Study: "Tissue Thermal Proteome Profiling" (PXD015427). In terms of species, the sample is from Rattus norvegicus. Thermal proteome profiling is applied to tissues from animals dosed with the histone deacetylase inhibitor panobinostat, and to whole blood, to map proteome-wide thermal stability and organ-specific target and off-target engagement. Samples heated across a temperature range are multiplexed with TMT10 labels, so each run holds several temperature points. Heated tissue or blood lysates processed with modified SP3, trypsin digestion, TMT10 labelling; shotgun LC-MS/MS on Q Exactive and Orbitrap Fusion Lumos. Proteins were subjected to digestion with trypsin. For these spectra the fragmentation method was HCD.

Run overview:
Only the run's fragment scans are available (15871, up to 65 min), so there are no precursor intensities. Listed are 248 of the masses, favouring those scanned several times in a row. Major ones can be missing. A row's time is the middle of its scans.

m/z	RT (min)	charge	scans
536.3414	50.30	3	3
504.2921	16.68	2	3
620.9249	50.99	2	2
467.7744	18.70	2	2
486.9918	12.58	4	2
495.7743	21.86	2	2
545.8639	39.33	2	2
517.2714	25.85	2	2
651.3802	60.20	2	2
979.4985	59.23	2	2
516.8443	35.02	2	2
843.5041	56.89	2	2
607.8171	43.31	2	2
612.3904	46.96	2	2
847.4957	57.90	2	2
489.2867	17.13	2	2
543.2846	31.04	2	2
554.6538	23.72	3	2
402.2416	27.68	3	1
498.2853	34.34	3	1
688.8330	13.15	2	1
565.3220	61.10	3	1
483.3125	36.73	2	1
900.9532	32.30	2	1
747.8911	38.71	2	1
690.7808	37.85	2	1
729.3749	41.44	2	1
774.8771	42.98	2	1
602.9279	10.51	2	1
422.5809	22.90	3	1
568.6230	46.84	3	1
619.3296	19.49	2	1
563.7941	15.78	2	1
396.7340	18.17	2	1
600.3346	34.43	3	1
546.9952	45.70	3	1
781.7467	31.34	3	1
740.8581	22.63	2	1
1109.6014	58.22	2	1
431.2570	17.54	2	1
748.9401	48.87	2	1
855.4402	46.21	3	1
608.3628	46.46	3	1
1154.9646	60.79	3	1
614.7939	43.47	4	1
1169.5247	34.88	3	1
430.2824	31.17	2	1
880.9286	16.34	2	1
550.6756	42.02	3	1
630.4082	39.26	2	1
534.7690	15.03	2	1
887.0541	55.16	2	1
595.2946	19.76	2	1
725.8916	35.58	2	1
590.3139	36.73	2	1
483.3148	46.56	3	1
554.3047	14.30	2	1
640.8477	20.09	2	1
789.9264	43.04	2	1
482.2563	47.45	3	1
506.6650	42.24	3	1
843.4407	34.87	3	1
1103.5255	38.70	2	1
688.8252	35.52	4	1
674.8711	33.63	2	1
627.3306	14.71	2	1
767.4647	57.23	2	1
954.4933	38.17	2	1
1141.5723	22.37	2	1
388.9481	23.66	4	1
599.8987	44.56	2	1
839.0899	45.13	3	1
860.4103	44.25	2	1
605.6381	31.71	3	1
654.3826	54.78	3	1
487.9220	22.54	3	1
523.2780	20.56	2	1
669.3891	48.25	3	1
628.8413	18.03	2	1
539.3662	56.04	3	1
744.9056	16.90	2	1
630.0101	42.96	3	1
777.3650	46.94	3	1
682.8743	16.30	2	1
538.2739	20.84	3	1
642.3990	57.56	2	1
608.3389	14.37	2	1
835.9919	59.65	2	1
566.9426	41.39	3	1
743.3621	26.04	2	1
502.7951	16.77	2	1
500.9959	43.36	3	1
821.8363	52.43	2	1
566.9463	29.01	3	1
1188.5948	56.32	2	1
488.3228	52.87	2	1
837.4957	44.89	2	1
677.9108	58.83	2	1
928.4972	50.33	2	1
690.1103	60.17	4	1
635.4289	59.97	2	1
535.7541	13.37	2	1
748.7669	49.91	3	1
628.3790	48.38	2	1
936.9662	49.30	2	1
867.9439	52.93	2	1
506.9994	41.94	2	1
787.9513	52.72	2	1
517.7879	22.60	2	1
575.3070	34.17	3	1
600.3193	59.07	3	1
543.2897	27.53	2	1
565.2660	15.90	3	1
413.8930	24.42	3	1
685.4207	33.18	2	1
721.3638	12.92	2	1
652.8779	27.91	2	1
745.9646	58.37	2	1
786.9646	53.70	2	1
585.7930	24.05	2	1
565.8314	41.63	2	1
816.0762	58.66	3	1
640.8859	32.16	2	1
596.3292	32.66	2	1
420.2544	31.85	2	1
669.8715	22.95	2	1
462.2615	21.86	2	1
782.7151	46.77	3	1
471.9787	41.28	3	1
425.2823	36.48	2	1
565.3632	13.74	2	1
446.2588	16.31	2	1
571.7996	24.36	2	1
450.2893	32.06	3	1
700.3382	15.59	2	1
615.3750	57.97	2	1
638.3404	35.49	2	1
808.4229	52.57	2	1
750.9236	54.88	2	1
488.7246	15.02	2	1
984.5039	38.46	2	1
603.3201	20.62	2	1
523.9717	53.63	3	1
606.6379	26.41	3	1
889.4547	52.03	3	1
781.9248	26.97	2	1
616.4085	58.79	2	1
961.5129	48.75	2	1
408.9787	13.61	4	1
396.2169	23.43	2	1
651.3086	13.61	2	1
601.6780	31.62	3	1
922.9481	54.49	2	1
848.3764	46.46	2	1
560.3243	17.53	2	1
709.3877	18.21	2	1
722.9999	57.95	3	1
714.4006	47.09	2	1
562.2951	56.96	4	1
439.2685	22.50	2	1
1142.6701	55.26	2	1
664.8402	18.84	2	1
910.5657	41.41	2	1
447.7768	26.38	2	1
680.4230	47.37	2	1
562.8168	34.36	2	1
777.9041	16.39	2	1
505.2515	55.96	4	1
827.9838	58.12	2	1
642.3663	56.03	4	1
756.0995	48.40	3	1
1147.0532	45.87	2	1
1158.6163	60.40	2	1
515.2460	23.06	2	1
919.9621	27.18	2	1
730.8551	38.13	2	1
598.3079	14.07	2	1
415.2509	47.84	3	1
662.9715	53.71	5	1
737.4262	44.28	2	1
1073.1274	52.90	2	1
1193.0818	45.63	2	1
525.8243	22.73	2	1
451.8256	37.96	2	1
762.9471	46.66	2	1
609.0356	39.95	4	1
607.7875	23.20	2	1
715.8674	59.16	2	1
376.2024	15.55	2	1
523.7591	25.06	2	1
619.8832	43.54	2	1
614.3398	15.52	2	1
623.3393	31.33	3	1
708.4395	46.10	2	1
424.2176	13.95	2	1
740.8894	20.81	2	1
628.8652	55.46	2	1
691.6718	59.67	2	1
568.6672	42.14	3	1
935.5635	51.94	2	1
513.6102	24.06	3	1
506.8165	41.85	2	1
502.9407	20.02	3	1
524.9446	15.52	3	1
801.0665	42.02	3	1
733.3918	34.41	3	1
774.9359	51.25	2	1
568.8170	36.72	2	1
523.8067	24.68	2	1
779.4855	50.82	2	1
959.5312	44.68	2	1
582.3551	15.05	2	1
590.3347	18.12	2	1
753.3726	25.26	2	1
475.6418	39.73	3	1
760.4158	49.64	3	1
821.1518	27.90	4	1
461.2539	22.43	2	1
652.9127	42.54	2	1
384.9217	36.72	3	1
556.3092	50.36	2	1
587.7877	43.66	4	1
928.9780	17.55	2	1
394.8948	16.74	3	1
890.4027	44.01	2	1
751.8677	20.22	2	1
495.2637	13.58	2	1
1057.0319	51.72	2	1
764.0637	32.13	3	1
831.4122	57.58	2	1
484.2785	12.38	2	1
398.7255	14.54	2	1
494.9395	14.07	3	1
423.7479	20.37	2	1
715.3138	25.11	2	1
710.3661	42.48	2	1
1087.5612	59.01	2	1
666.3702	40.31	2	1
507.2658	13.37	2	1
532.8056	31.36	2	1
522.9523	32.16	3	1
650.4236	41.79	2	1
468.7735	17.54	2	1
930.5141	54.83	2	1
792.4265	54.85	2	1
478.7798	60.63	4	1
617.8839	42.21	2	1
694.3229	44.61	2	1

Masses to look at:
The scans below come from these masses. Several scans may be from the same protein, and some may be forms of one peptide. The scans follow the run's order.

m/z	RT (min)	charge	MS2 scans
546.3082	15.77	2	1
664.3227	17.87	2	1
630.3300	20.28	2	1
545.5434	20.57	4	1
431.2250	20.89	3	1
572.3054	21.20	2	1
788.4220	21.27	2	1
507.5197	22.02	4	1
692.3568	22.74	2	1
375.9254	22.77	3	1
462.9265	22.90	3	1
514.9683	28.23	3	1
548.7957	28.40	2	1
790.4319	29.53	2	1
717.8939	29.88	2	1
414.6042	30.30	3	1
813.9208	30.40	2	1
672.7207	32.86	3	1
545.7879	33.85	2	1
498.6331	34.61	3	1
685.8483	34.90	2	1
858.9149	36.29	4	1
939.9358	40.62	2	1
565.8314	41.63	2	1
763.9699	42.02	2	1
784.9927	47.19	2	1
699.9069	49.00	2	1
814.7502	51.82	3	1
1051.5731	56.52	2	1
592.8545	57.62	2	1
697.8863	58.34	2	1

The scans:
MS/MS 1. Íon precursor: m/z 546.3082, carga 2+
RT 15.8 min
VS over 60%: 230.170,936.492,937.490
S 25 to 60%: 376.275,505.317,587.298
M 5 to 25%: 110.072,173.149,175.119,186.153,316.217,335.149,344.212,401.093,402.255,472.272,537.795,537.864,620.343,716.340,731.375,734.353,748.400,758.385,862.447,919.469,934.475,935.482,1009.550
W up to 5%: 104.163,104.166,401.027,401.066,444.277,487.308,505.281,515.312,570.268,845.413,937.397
Putative peptide: [TMT6plex]-GGAGN[Deamidated]EK[TMT6plex]
Estimated confidence: 0.98
From: Probable ATP-dependent RNA helicase DDX46 (Ddx46, Q62780)
Explained peaks:
230.170  cleaved tag
316.217  a2
344.212  b2
376.275  y1
444.277  a4
472.272  b4
487.308  y2-H2O
505.317  y2
537.795  p-NH3++
570.268  b5-NH3
587.298  b5
620.343  y3
716.340  b6
731.375  y5-NH3
748.400  y5

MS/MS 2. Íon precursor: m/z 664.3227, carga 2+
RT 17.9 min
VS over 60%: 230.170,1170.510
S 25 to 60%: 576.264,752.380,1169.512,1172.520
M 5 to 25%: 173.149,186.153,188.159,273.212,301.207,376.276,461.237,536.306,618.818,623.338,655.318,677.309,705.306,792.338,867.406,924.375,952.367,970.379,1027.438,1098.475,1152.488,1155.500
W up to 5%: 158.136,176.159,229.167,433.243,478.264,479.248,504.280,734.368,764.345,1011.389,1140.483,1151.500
Putative peptide: [TMT6plex]-AC[Carbamidomethyl]DESC[Carbamidomethyl]K[TMT6plex]
Estimated confidence: 0.99
From: Protein disulfide isomerase Creld2 (Creld2, Q4G063)
Explained peaks:
230.170  cleaved tag
273.212  a1
301.207  b1
376.276  y1
433.243  a2
461.237  b2
536.306  y2
576.264  b3
623.338  y3
655.318  p-H2O++
677.309  a4
705.306  b4
734.368  y4-H2O
752.380  y4
764.345  a5
792.338  b5
867.406  y5
924.375  a6
952.367  b6
1027.438  y6

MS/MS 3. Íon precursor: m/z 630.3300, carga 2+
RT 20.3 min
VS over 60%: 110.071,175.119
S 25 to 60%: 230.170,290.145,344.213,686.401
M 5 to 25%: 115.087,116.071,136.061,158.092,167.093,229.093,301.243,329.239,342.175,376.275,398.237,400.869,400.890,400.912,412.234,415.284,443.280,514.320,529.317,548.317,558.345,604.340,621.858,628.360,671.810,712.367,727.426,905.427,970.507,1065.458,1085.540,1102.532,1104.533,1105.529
Putative peptide: [TMT6plex]-NVAGGVQDDR
Estimated confidence: 0.99
From: Mitochondrial Rho GTPase 2 (Rhot2, Q7TSA0)
Explained peaks:
158.092  y1-NH3
175.119  y1
230.170  cleaved tag
290.145  y2
342.175  int(GGVQ)
344.213  b1
415.284  a2
443.280  b2
514.320  b3
628.360  b5
727.426  b6
970.507  b8
1085.540  b9

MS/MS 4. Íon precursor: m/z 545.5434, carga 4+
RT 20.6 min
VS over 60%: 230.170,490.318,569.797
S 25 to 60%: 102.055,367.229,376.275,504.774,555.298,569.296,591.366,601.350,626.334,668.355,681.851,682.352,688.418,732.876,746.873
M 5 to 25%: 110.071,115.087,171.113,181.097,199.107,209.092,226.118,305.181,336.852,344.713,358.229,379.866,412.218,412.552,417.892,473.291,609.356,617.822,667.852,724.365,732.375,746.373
Putative peptide: [TMT6plex]-HLEQRDEPQEPTNK[TMT6plex]
Estimated confidence: 0.99
From: Nucleoprotein TPR (Tpr, F1MA98)
Explained peaks:
102.055  imm(E)
110.071  imm(H)
171.113  int(PT-CO)
181.097  int(PT-H2O)
199.107  int(PT)
226.118  int(PQ)
230.170  cleaved tag
305.181  b3++
336.852  b6+++
344.713  y4++
367.229  b1
376.275  y1
379.866  b7+++
412.218  b8+++
412.552  b8+++ M+1
473.291  y2-NH3
490.318  y2
504.774  b6++
569.296  b7++
569.797  b7++ M+1
591.366  y3
609.356  b3
617.822  b8++
681.851  b9++
682.352  b9++ M+1
688.418  y4
746.373  b10++

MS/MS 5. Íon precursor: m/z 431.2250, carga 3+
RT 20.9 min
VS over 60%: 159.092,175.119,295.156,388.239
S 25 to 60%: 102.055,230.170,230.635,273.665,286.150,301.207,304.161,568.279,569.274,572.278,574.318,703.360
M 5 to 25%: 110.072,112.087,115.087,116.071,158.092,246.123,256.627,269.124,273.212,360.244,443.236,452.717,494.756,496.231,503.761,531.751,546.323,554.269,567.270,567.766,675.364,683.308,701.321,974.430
Putative peptide: [TMT6plex]-ASWEERER
Estimated confidence: 0.99
From: Nucleoprotein TPR (Tpr, F1MA98)
Explained peaks:
102.055  imm(E)
112.087  imm(R-NH3)
158.092  y1-NH3
159.092  imm(W)
175.119  y1
230.170  cleaved tag
230.635  y3++
273.212  a1
286.150  y2-H2O
295.156  y4++
301.207  b1
304.161  y2
360.244  a2
388.239  b2
443.236  y3-NH3
452.717  y6++
494.756  b6++
496.231  y7++
546.323  a3
572.278  y4-NH3
574.318  b3
675.364  a4
701.321  y5-NH3
703.360  b4
974.430  y7-NH3

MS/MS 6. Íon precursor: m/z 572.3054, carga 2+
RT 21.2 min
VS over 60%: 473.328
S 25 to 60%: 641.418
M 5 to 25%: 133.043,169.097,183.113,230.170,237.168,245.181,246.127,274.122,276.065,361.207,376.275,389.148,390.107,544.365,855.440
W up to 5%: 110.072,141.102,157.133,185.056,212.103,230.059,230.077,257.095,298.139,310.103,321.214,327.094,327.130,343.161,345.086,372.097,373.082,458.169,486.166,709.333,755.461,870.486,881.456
Putative peptide: LC[Carbamidomethyl]DNPAPK[TMT6plex]
Estimated confidence: 0.99
From: Complement factor properdin (Cfp, A0ABZ3NNK5)
Explained peaks:
133.043  imm(C(cam))
141.102  int(PA-CO)
169.097  int(PA)
212.103  int(NP)
230.077  int(DN)
230.170  cleaved tag
246.127  a2
274.122  b2
276.065  int(C[Carbamidomethyl]D)
321.214  y4++
327.130  int(DNP)
376.275  y1
389.148  b3
390.107  int(C[Carbamidomethyl]DN)
473.328  y2
486.166  b4-NH3
544.365  y3
641.418  y4
755.461  y5
870.486  y6

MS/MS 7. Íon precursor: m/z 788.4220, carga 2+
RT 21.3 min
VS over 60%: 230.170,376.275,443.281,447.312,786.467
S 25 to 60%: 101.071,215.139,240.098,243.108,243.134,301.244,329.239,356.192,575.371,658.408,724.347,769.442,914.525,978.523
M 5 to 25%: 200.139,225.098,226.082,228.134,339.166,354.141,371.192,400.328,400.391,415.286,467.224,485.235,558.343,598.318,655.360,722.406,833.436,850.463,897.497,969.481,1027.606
Putative peptide: LEQNLQQM[Oxidation]QAK[TMT6plex]
Estimated confidence: 0.99
From: Nucleoprotein TPR (Tpr, F1MA98)
Explained peaks:
101.071  imm(Q)
215.139  a2
230.170  cleaved tag
243.134  b2
356.192  int(QNL)
371.192  b3
376.275  y1
447.312  y2
467.224  b4-H2O
485.235  b4
558.343  y3-NH3
575.371  y3
598.318  b5
658.408  y4-CH4SO
722.406  y4
786.467  y5-CH4SO
833.436  y5-NH3
850.463  y5
914.525  y6-CH4SO
978.523  y6
1027.606  y7-CH4SO

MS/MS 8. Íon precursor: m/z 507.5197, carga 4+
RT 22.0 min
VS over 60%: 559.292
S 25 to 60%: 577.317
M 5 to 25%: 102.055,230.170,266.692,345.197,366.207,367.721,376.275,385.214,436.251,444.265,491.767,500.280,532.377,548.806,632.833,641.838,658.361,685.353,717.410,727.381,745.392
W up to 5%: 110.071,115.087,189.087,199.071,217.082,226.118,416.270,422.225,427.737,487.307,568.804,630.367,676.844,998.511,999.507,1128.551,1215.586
Putative peptide: [TMT6plex]-DVDVSEGPQHSDRK[TMT6plex]
Estimated confidence: 0.99
From: Lipopolysaccharide-responsive and beige-like anchor protein (Lrba, A0A0G2JYR4)
Explained peaks:
102.055  imm(E)
110.071  imm(H)
189.087  int(SE-CO)
199.071  int(SE-H2O)
217.082  int(SE)
226.118  int(PQ)
230.170  cleaved tag
266.692  y2++
345.197  b1
366.207  y7+++
367.721  y4++
376.275  y1
385.214  y8+++
416.270  a2
427.737  y5-NH3++
436.251  y5++
444.265  b2
491.767  y6-NH3++
500.280  y6++
532.377  y2
548.806  y7++
559.292  b3
568.804  y8-NH3++
577.317  y8++
630.367  a4
632.833  y9-H2O++
641.838  y9++
658.361  b4
676.844  y10-NH3++
685.353  y10++
717.410  y4-NH3
727.381  b5-H2O
745.392  b5

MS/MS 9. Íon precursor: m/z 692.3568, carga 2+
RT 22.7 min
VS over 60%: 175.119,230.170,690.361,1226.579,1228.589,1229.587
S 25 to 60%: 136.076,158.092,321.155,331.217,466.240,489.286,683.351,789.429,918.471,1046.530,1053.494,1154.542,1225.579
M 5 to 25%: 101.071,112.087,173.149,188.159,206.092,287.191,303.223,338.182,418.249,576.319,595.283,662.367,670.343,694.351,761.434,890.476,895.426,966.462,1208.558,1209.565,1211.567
Putative peptide: [TMT6plex]-TSASNVEQYR
Estimated confidence: 0.99
From: Nucleoprotein TPR (Tpr, F1MA98)
Explained peaks:
101.071  imm(Q)
112.087  imm(R-NH3)
136.076  imm(Y)
158.092  y1-NH3
175.119  y1
230.170  cleaved tag
303.223  a1
321.155  y2-NH3
331.217  b1
338.182  y2
418.249  b2
466.240  y3
489.286  b3
576.319  b4
595.283  y4
662.367  a5
683.351  p-H2O++
690.361  b5
694.351  y5
761.434  a6
789.429  b6
890.476  a7
895.426  y7
918.471  b7
966.462  y8
1046.530  b8
1053.494  y9

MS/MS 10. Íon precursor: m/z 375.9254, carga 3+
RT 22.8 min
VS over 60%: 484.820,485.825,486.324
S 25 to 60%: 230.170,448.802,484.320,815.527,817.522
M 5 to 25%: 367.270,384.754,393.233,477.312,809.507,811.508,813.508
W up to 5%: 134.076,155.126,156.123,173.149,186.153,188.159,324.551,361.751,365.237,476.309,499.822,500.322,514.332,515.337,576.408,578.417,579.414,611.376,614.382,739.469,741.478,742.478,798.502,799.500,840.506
Putative peptide: no reliable match

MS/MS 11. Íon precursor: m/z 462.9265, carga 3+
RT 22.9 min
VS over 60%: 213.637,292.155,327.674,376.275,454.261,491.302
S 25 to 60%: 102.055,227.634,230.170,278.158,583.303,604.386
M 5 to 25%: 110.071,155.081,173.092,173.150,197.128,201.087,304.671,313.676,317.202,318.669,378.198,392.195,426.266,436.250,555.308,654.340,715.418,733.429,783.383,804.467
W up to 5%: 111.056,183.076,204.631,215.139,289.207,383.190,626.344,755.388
Putative peptide: [TMT6plex]-SHEAELDK[TMT6plex]
Estimated confidence: 0.99
From: Rho GTPase-activating protein 26 (Arhgap26, A0A8I6APL5)
Explained peaks:
102.055  imm(E)
110.071  imm(H)
173.092  int(EA-CO)
183.076  int(EA-H2O)
201.087  int(EA)
227.634  b2++
230.170  cleaved tag
289.207  a1
292.155  b3++
317.202  b1
318.669  b4-H2O++
327.674  b4++
376.275  y1
383.190  b5-H2O++
392.195  b5++
426.266  a2
436.250  b2-H2O
454.261  b2
491.302  y2
555.308  a3
583.303  b3
604.386  y3
626.344  a4
654.340  b4
715.418  y4-H2O
733.429  y4
755.388  a5
783.383  b5
804.467  y5

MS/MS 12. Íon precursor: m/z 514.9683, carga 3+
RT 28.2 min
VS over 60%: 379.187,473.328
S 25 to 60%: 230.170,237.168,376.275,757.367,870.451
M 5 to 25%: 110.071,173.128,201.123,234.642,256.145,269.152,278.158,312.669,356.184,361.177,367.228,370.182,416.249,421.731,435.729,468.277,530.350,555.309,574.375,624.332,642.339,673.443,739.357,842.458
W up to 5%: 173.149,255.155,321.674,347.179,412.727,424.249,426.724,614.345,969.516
Putative peptide: [TMT6plex]-GEEPDITVPK[TMT6plex]
Estimated confidence: 0.50
From: Coiled-coil domain containing 137 (Ccdc137, A0A8I5Y5F8), if the peptide is right
Explained peaks:
173.128  int(TV-CO)
201.123  int(TV)
230.170  cleaved tag
237.168  y2++
376.275  y1
473.328  y2
673.443  y4
870.451  b6

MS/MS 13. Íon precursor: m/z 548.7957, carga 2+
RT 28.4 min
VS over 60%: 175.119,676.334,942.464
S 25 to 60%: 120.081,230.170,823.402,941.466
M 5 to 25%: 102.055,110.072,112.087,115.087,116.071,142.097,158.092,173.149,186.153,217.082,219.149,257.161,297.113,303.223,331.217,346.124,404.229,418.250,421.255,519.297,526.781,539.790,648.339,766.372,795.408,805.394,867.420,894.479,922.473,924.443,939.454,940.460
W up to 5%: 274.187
Putative peptide: [TMT6plex]-TSEEFVR
Estimated confidence: 0.98
From: Lipopolysaccharide-responsive and beige-like anchor protein (Lrba, A0A0G2JYR4)
Explained peaks:
102.055  imm(E)
112.087  imm(R-NH3)
120.081  imm(F)
158.092  y1-NH3
175.119  y1
217.082  int(SE)
230.170  cleaved tag
257.161  y2-NH3
274.187  y2
303.223  a1
331.217  b1
346.124  int(SEE)
404.229  y3-NH3
418.250  b2
421.255  y3
519.297  a3
539.790  p-H2O++
648.339  a4
676.334  b4
766.372  y6
795.408  a5
805.394  b5-H2O
823.402  b5
894.479  a6
922.473  b6

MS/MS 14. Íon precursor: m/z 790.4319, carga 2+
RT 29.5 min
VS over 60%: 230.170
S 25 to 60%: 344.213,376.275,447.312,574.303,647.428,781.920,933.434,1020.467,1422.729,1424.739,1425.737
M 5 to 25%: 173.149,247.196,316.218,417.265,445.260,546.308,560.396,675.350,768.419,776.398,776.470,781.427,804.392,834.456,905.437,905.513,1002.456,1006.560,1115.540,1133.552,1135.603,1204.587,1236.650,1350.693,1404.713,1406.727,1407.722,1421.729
Putative peptide: [TMT6plex]-NTETEESLAK[TMT6plex]
Estimated confidence: 0.99
From: Guanylate kinase (Guk1, A6HEY0)
Explained peaks:
230.170  cleaved tag
316.218  a1
344.213  b1
376.275  y1
417.265  a2
445.260  b2
447.312  y2
546.308  a3
560.396  y3
574.303  b3
647.428  y4
675.350  b4
776.398  a5
776.470  y5
781.427  p-H2O++
781.920  p-NH3++
804.392  b5
905.437  a6
905.513  y6
933.434  b6
1002.456  b7-H2O
1006.560  y7
1020.467  b7
1115.540  b8-H2O
1133.552  b8
1135.603  y8
1204.587  b9
1236.650  y9

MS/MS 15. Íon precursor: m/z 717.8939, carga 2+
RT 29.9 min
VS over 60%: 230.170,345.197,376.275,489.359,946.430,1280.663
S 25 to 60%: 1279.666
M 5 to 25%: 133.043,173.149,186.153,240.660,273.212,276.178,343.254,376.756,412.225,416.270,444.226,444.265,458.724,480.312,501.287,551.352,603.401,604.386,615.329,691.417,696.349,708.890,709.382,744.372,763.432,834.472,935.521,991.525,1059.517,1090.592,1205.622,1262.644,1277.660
Putative peptide: [TMT6plex]-DVGNESDIK[TMT6plex]
Estimated confidence: 0.99
From: Ribonuclease L (2',5'-oligoisoadenylate synthetase-dependent) (Rnasel, A6ICV9)
Explained peaks:
230.170  cleaved tag
345.197  b1
376.275  y1
416.270  a2
444.265  b2
489.359  y2
501.287  b3
604.386  y3
615.329  b4
691.417  y4
708.890  p-H2O++
709.382  p-NH3++
744.372  b5
946.430  b7
991.525  y7
1059.517  b8
1090.592  y8
Another precursor seems to contribute: [TMT6plex]-IHAM[Oxidation]GC[Carbamidomethyl]ATQTAC[Carbamidomethyl]NLK[TMT6plex] (3+, m/z 717.37): b2 480.312, b3 551.352, y3 603.401, y4 763.432, y5 834.472, y6 935.521

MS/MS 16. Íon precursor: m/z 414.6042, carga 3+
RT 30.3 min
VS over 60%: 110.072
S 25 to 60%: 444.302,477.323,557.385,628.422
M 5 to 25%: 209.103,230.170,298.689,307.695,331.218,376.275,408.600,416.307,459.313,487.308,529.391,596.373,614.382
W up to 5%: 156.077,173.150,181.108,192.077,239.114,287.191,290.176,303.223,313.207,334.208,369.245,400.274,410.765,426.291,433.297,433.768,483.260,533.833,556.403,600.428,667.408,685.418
Putative peptide: [TMT6plex]-TLIAHTK[TMT6plex]
Estimated confidence: 0.99
From: Beta-glucuronidase (Gusb, P06760)
Explained peaks:
110.072  imm(H)
181.108  int(AH-CO)
209.103  int(AH)
230.170  cleaved tag
239.114  int(HT)
298.689  y3-H2O++
303.223  a1
307.695  y3++
331.218  b1
334.208  y4-H2O++
376.275  y1
408.600  p-H2O+++
416.307  a2
426.291  b2-H2O
433.768  b6++
444.302  b2
459.313  y2-H2O
477.323  y2
529.391  a3
557.385  b3
596.373  y3-H2O
600.428  a4
614.382  y3
628.422  b4
667.408  y4-H2O
685.418  y4

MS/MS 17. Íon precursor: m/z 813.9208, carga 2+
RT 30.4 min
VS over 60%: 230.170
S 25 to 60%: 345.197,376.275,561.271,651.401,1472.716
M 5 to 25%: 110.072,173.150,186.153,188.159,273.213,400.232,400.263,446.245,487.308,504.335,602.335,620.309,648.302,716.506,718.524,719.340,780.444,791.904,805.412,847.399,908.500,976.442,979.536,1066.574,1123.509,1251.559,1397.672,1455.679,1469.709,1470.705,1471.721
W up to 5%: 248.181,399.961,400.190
Putative peptide: [TMT6plex]-DTDSAQEFQK[TMT6plex]
Estimated confidence: 0.99
From: Pyridine nucleotide-disulfide oxidoreductase domain-containing protein 1 (Pyroxd1, Q68FS6)
Explained peaks:
230.170  cleaved tag
345.197  b1
376.275  y1
446.245  b2
487.308  y2-NH3
504.335  y2
561.271  b3
620.309  a4
648.302  b4
651.401  y3
719.340  b5
780.444  y4
805.412  p-NH3++
847.399  b6
908.500  y5
976.442  b7
979.536  y6
1066.574  y7
1123.509  b8
1251.559  b9

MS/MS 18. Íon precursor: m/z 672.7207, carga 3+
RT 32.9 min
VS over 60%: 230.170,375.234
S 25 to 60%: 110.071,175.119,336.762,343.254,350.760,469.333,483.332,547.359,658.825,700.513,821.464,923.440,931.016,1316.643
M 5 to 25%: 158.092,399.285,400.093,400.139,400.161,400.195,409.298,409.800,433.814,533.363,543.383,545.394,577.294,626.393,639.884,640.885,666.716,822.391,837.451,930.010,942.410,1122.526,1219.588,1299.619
Putative peptide: [TMT6plex]-LK[TMT6plex]PPAQTGSTSDSLR
Estimated confidence: 0.99
From: Ashwin (Q5RJT0)
Explained peaks:
158.092  y1-NH3
175.119  y1
230.170  cleaved tag
343.254  b1
350.760  b2++
375.234  y3
399.285  b3++
483.332  b5++
547.359  b6++
577.294  y5
626.393  b8++
658.825  y13++
666.716  p-H2O+++
700.513  b2
821.464  b12++
822.391  y8
837.451  y14++
923.440  y9
1122.526  y11
1219.588  y12
1299.619  y13-NH3
1316.643  y13

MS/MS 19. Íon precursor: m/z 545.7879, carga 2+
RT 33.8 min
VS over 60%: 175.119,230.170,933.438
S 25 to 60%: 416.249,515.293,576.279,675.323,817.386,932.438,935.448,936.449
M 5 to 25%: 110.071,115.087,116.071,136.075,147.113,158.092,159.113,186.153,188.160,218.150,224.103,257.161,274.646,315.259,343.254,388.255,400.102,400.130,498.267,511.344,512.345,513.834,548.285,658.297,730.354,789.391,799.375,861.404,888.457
Putative peptide: [TMT6plex]-WC[Carbamidomethyl]PGSVR
Estimated confidence: 0.99
From: protein-serine/threonine phosphatase (Ssh2, A0ABK0L091)
Explained peaks:
158.092  y1-NH3
175.119  y1
230.170  cleaved tag
257.161  y2-NH3
388.255  a1
416.249  b1
498.267  y5-NH3
515.293  y5
548.285  a2
576.279  b2
658.297  y6-NH3
675.323  y6
730.354  b4
789.391  a5
799.375  b5-H2O
817.386  b5

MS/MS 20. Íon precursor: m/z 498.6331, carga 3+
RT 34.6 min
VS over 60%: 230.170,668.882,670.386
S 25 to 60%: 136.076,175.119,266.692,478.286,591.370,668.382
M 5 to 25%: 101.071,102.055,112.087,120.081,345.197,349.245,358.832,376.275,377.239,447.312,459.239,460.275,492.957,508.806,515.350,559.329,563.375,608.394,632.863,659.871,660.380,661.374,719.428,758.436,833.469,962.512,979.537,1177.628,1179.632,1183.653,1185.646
Putative peptide: [TMT6plex]-FTLQNEK[TMT6plex]R
Estimated confidence: 0.99
From: Phospholipid scramblase 1 (Plscr1, P58195)
Explained peaks:
101.071  imm(Q)
102.055  imm(E)
112.087  imm(R-NH3)
120.081  imm(F)
175.119  y1
230.170  cleaved tag
266.692  y2++
349.245  a1
377.239  b1
460.275  b2-H2O
478.286  b2
492.957  p-NH3+++
508.806  y6++
515.350  y2-NH3
559.329  y7++
563.375  a3
591.370  b3
719.428  b4
758.436  y4-NH3
833.469  b5
962.512  b6

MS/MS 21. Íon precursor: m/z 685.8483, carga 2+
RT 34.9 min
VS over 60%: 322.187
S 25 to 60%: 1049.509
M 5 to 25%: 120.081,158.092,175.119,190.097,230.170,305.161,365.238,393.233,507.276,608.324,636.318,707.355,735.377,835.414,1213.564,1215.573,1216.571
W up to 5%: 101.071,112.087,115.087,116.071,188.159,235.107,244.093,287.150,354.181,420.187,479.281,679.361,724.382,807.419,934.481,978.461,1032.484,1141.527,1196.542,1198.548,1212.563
Putative peptide: [TMT6plex]-YNEAQVDFR
Estimated confidence: 0.99
From: Syntaxin-3 (Stx3, Q08849)
Explained peaks:
101.071  imm(Q)
112.087  imm(R-NH3)
120.081  imm(F)
158.092  y1-NH3
175.119  y1
230.170  cleaved tag
244.093  int(NE)
305.161  y2-NH3
322.187  y2
365.238  a1
393.233  b1
420.187  y3-NH3
479.281  a2
507.276  b2
608.324  a3
636.318  b3
679.361  a4
707.355  b4
735.377  y6
807.419  a5
835.414  b5
934.481  b6
978.461  y8
1032.484  b7-NH3
1049.509  b7

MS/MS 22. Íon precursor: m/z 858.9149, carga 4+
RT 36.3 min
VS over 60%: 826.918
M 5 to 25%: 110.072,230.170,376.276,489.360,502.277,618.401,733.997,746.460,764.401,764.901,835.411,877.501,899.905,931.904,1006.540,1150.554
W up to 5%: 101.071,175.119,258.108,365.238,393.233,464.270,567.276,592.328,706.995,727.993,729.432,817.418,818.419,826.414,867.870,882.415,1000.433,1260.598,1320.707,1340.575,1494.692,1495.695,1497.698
Putative peptide: [TMT6plex]-AM[Oxidation]ETSTQSSGDHQEQHISVQEMQELK[TMT6plex]
Estimated confidence: 0.90
From: Nucleoprotein TPR (Tpr, F1MA98)
Explained peaks:
101.071  imm(Q)
110.072  imm(H)
230.170  cleaved tag
376.276  y1
489.360  y2
618.401  y3
729.432  y4-NH3
733.997  b18+++
746.460  y4
867.870  b14++
877.501  y5
931.904  b15++
1000.433  b16++
1006.540  y6
1320.707  y9
1340.575  b11

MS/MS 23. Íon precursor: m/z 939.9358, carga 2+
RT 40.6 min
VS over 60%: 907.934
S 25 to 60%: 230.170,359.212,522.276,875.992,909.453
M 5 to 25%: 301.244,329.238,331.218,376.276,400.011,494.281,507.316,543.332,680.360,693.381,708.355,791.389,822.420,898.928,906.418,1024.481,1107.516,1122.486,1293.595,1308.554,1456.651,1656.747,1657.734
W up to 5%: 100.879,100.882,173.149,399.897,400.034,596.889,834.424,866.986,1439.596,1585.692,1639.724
Putative peptide: [TMT6plex]-EYWM[Oxidation]DSEGEMK[TMT6plex]
Estimated confidence: 0.99
From: Activated RNA polymerase II transcriptional coactivator p15 (Sub1, Q63396)
Explained peaks:
230.170  cleaved tag
331.218  a1
359.212  b1
376.276  y1
494.281  a2
507.316  y2
522.276  b2
680.360  a3
693.381  y4
708.355  b3
791.389  b4-CH4SO
822.420  y5
906.418  b5-CH4SO
907.934  p-CH4SO++
909.453  y6
1024.481  y7
1107.516  y8-CH4SO
1122.486  b7-CH4SO
1293.595  y9-CH4SO
1308.554  b9-CH4SO
1439.596  b10-CH4SO

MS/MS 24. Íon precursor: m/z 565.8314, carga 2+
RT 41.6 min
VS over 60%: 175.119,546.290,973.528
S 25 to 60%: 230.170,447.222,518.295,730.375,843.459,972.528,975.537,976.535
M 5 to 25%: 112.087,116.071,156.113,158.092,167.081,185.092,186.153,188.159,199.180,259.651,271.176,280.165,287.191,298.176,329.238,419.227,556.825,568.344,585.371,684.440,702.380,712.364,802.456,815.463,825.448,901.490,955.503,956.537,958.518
Putative peptide: [TMT6plex]-GC[Carbamidomethyl]VPSLIR
Estimated confidence: 0.99
From: Thioredoxin reductase 2, mitochondrial (Txnrd2, Q9Z0J5)
Explained peaks:
112.087  imm(R-NH3)
158.092  y1-NH3
167.081  int(PS-H2O)
175.119  y1
185.092  int(PS)
230.170  cleaved tag
271.176  y2-NH3
280.165  int(PSL-H2O)
287.191  b1
298.176  int(PSL)
419.227  a2
447.222  b2
518.295  a3
546.290  b3
556.825  p-H2O++
568.344  y5-NH3
585.371  y5
684.440  y6
702.380  a5
712.364  b5-H2O
730.375  b5
815.463  a6
825.448  b6-H2O
843.459  b6
956.537  b7

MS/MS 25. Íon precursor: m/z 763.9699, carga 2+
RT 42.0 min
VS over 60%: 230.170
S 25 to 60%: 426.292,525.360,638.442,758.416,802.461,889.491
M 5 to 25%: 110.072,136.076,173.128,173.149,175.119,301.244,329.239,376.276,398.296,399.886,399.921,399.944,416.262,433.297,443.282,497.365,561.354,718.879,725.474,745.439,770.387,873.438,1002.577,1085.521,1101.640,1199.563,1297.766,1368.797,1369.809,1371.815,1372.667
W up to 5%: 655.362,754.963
Putative peptide: [TMT6plex]-PVVLSGPSGAGK[TMT6plex]
Estimated confidence: 0.99
From: Guanylate kinase (Guk1, A6HEY0)
Explained peaks:
230.170  cleaved tag
376.276  y1
398.296  a2
426.292  b2
433.297  y2
497.365  a3
525.360  b3
561.354  y4
638.442  b4
725.474  b5
745.439  y6
754.963  p-H2O++
802.461  y7
889.491  y8
1002.577  y9
1101.640  y10

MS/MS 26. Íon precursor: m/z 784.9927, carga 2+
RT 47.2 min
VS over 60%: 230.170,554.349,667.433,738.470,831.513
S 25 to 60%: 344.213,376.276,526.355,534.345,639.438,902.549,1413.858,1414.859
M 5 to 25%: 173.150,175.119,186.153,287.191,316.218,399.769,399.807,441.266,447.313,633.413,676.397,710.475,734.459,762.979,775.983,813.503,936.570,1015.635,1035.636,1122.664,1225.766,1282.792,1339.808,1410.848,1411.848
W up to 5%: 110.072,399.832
Putative peptide: [TMT6plex]-GGPLLAPTVSAK[TMT6plex]
Estimated confidence: 0.99
From: Probable ATP-dependent RNA helicase DDX46 (Ddx46, Q62780)
Explained peaks:
230.170  cleaved tag
287.191  b1
316.218  a2
344.213  b2
376.276  y1
441.266  b3
447.313  y2
526.355  a4
534.345  y3
554.349  b4
633.413  y4
639.438  a5
667.433  b5
710.475  a6
734.459  y5
738.470  b6
775.983  p-H2O++
813.503  y6-H2O
831.513  y6
902.549  y7
936.570  b8
1015.635  y8
1035.636  b9
1122.664  b10
1225.766  y10
1282.792  y11

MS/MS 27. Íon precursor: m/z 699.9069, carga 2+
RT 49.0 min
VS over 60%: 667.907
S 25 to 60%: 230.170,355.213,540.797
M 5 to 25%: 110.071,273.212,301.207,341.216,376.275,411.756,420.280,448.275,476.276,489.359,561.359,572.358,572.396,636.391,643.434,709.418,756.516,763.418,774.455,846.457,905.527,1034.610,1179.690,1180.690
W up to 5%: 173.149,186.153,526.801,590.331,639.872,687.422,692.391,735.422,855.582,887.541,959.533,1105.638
Putative peptide: [TMT6plex]-AFLSDM[Oxidation]IK[TMT6plex]
Estimated confidence: 0.99
From: Lipopolysaccharide-responsive and beige-like anchor protein (Lrba, A0A0G2JYR4)
Explained peaks:
230.170  cleaved tag
273.212  a1
301.207  b1
376.275  y1
420.280  a2
448.275  b2
476.276  y6++
489.359  y2
540.797  y7-H2O++
561.359  b3
572.396  y3-CH4SO
636.391  y3
667.907  p-CH4SO++
687.422  y4-CH4SO
735.422  a5
763.418  b5
774.455  y5-CH4SO
846.457  b6-CH4SO
887.541  y6-CH4SO
959.533  b7-CH4SO
1034.610  y7-CH4SO

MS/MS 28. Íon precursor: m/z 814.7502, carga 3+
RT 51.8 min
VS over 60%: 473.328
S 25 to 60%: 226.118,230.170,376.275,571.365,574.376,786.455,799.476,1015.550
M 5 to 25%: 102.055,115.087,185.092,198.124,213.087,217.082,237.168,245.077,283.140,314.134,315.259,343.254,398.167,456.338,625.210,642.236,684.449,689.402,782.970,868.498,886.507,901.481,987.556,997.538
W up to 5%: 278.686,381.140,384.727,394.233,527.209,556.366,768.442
Putative peptide: [TMT6plex]-LLDLDSEPQGDEDPDTPK[TMT6plex]
Estimated confidence: 0.99
From: Cathelicidin antimicrobial peptide (Camp, G3V8S9)
Explained peaks:
102.055  imm(E)
185.092  int(DP-CO)
198.124  int(PQ-CO)
213.087  int(DP)
217.082  int(SE)
226.118  int(PQ)
230.170  cleaved tag
237.168  y2++
245.077  int(DE)
278.686  y3-H2O++
283.140  int(PQG)
314.134  int(SEP)
315.259  a1
343.254  b1
376.275  y1
384.727  y5-H2O++
398.167  int(PQGD)
456.338  b2
473.328  y2
527.209  int(PQGDE)
556.366  y3-H2O
571.365  b3
574.376  y3
642.236  int(PQGDED)
684.449  b4
689.402  y4
768.442  y5-H2O
786.455  y5
799.476  b5
868.498  b6-H2O
886.507  b6
901.481  y6
987.556  a7
997.538  b7-H2O
1015.550  b7

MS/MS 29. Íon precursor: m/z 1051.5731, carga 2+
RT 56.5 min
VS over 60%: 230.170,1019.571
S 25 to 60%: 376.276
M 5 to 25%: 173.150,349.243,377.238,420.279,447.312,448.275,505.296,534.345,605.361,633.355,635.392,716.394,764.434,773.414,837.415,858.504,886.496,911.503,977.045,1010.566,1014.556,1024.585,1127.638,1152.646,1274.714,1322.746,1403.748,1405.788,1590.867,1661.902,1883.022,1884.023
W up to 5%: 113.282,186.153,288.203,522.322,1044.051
Putative peptide: [TMT6plex]-FAGQM[Oxidation]GIQLFETSAK[TMT6plex]
Estimated confidence: 0.99
From: Ras-related protein Rab-35 (Rab35, Q5U316)
Explained peaks:
230.170  cleaved tag
349.243  a1
376.276  y1
377.238  b1
420.279  a2
447.312  y2
448.275  b2
505.296  b3
534.345  y3
605.361  a4
633.355  b4
635.392  y4
716.394  b5-CH4SO
764.434  y5
773.414  b6-CH4SO
837.415  b6
886.496  b7-CH4SO
911.503  y6
1014.556  b8-CH4SO
1019.571  p-CH4SO++
1024.585  y7
1127.638  b9-CH4SO
1152.646  y8
1274.714  b10-CH4SO
1322.746  y10
1403.748  b11-CH4SO
1405.788  y11-CH4SO
1590.867  y13-CH4SO
1661.902  y14-CH4SO

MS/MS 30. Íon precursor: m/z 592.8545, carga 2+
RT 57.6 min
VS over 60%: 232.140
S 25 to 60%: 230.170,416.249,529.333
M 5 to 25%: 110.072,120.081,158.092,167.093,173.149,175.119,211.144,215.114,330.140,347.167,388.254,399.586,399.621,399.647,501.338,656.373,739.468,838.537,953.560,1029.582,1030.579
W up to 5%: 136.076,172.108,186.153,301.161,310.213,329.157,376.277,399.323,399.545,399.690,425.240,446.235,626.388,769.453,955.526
Putative peptide: [TMT6plex]-WIPLVN[Deamidated]GR
Estimated confidence: 0.99
From: Mitochondrial Rho GTPase 2 (Rhot2, Q7TSA0)
Explained peaks:
158.092  y1-NH3
175.119  y1
211.144  int(IP)
215.114  y2-NH3
230.170  cleaved tag
232.140  y2
310.213  int(PLV)
329.157  y3-H2O
330.140  y3-NH3
347.167  y3
388.254  a1
416.249  b1
425.240  int(PLVN[Deamidated])
446.235  y4
501.338  a2
529.333  b2
626.388  b3
656.373  y6
739.468  b4
769.453  y7
838.537  b5
953.560  b6

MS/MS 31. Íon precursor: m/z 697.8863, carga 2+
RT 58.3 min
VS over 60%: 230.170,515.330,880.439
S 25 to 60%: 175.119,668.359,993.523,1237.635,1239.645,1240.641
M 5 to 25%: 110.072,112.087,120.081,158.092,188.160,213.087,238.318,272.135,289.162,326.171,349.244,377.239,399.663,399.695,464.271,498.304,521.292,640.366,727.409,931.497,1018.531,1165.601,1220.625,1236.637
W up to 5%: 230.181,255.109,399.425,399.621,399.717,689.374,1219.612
Putative peptide: [TMT6plex]-FSGFPDLINR
Estimated confidence: 0.99
From: Maltase-glucoamylase 2 (Mgam, D3ZTX4)
Explained peaks:
112.087  imm(R-NH3)
120.081  imm(F)
158.092  y1-NH3
175.119  y1
213.087  int(PD)
230.170  cleaved tag
272.135  y2-NH3
289.162  y2
326.171  int(PDL)
349.244  a1
377.239  b1
464.271  b2
498.304  y4-NH3
515.330  y4
521.292  b3
640.366  a4
668.359  b4
689.374  p-NH3++
727.409  y6
880.439  b6
931.497  y8
993.523  b7
1018.531  y9

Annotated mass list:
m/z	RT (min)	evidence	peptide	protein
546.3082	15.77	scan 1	[TMT6plex]-GGAGN[Deamidated]EK[TMT6plex]	Ddx46
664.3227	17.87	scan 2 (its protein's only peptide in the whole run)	[TMT6plex]-AC[Carbamidomethyl]DESC[Carbamidomethyl]K[TMT6plex]	Creld2 (rests on one peptide)
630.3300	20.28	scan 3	[TMT6plex]-NVAGGVQDDR	Rhot2
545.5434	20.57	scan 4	[TMT6plex]-HLEQRDEPQEPTNK[TMT6plex]	Tpr
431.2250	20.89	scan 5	[TMT6plex]-ASWEERER	Tpr
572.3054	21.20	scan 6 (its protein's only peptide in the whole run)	LC[Carbamidomethyl]DNPAPK[TMT6plex]	Cfp (rests on one peptide)
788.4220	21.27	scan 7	LEQNLQQM[Oxidation]QAK[TMT6plex]	Tpr
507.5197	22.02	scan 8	[TMT6plex]-DVDVSEGPQHSDRK[TMT6plex]	Lrba
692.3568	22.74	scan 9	[TMT6plex]-TSASNVEQYR	Tpr
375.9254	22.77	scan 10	unassigned	-
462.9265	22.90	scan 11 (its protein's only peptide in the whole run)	[TMT6plex]-SHEAELDK[TMT6plex]	Arhgap26 (rests on one peptide)
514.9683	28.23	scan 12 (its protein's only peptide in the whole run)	[TMT6plex]-GEEPDITVPK[TMT6plex] (uncertain)	Ccdc137, if the peptide is right (rests on one peptide)
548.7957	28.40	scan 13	[TMT6plex]-TSEEFVR	Lrba
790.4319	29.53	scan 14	[TMT6plex]-NTETEESLAK[TMT6plex]	Guk1
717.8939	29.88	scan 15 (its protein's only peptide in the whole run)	[TMT6plex]-DVGNESDIK[TMT6plex]	Rnasel (rests on one peptide)
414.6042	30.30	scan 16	[TMT6plex]-TLIAHTK[TMT6plex]	Gusb
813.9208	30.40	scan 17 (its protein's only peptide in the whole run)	[TMT6plex]-DTDSAQEFQK[TMT6plex]	Pyroxd1 (rests on one peptide)
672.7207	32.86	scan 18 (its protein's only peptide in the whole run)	[TMT6plex]-LK[TMT6plex]PPAQTGSTSDSLR	Ashwin (Q5RJT0) (rests on one peptide)
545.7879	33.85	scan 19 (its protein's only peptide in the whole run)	[TMT6plex]-WC[Carbamidomethyl]PGSVR	Ssh2 (rests on one peptide)
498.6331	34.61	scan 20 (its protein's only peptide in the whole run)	[TMT6plex]-FTLQNEK[TMT6plex]R	Plscr1 (rests on one peptide)
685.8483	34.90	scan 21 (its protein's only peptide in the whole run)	[TMT6plex]-YNEAQVDFR	Stx3 (rests on one peptide)
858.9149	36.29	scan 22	[TMT6plex]-AM[Oxidation]ETSTQSSGDHQEQHISVQEMQELK[TMT6plex]	Tpr
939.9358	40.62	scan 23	[TMT6plex]-EYWM[Oxidation]DSEGEMK[TMT6plex]	Sub1
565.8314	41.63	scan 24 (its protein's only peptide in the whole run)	[TMT6plex]-GC[Carbamidomethyl]VPSLIR	Txnrd2 (rests on one peptide)
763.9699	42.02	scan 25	[TMT6plex]-PVVLSGPSGAGK[TMT6plex]	Guk1
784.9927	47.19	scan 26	[TMT6plex]-GGPLLAPTVSAK[TMT6plex]	Ddx46
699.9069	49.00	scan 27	[TMT6plex]-AFLSDM[Oxidation]IK[TMT6plex]	Lrba
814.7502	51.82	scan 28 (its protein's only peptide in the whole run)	[TMT6plex]-LLDLDSEPQGDEDPDTPK[TMT6plex]	Camp (rests on one peptide)
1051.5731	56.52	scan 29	[TMT6plex]-FAGQM[Oxidation]GIQLFETSAK[TMT6plex]	Rab35
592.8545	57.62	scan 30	[TMT6plex]-WIPLVN[Deamidated]GR	Rhot2
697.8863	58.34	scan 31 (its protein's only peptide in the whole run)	[TMT6plex]-FSGFPDLINR	Mgam (rests on one peptide)

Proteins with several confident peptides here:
- Scans 1 and 26: 2 peptides of Probable ATP-dependent RNA helicase DDX46 (Ddx46, Q62780). These scans cover residues 249-255 and 884-895 of its 1032 residues.
- Scans 3 and 30: 2 peptides of Mitochondrial Rho GTPase 2 (Rhot2, Q7TSA0). These scans cover residues 97-104 and 236-245 of its 622 residues.
- Scans 4, 5, 7, 9 and 22: 5 peptides of Nucleoprotein TPR (Tpr, F1MA98). These scans cover residues 957-966, 1129-1136, 1286-1296, 1454-1479 and 1623-1636 of its 2360 residues.
- Scans 8, 13 and 27: 3 peptides of Lipopolysaccharide-responsive and beige-like anchor protein (Lrba, A0A0G2JYR4). These scans cover residues 841-848, 964-977 and 2414-2420 of its 2883 residues.
- Scans 14 and 25: 2 peptides of Guanylate kinase (Guk1, A6HEY0). These scans cover residues 27-38 and 159-168 of its 219 residues.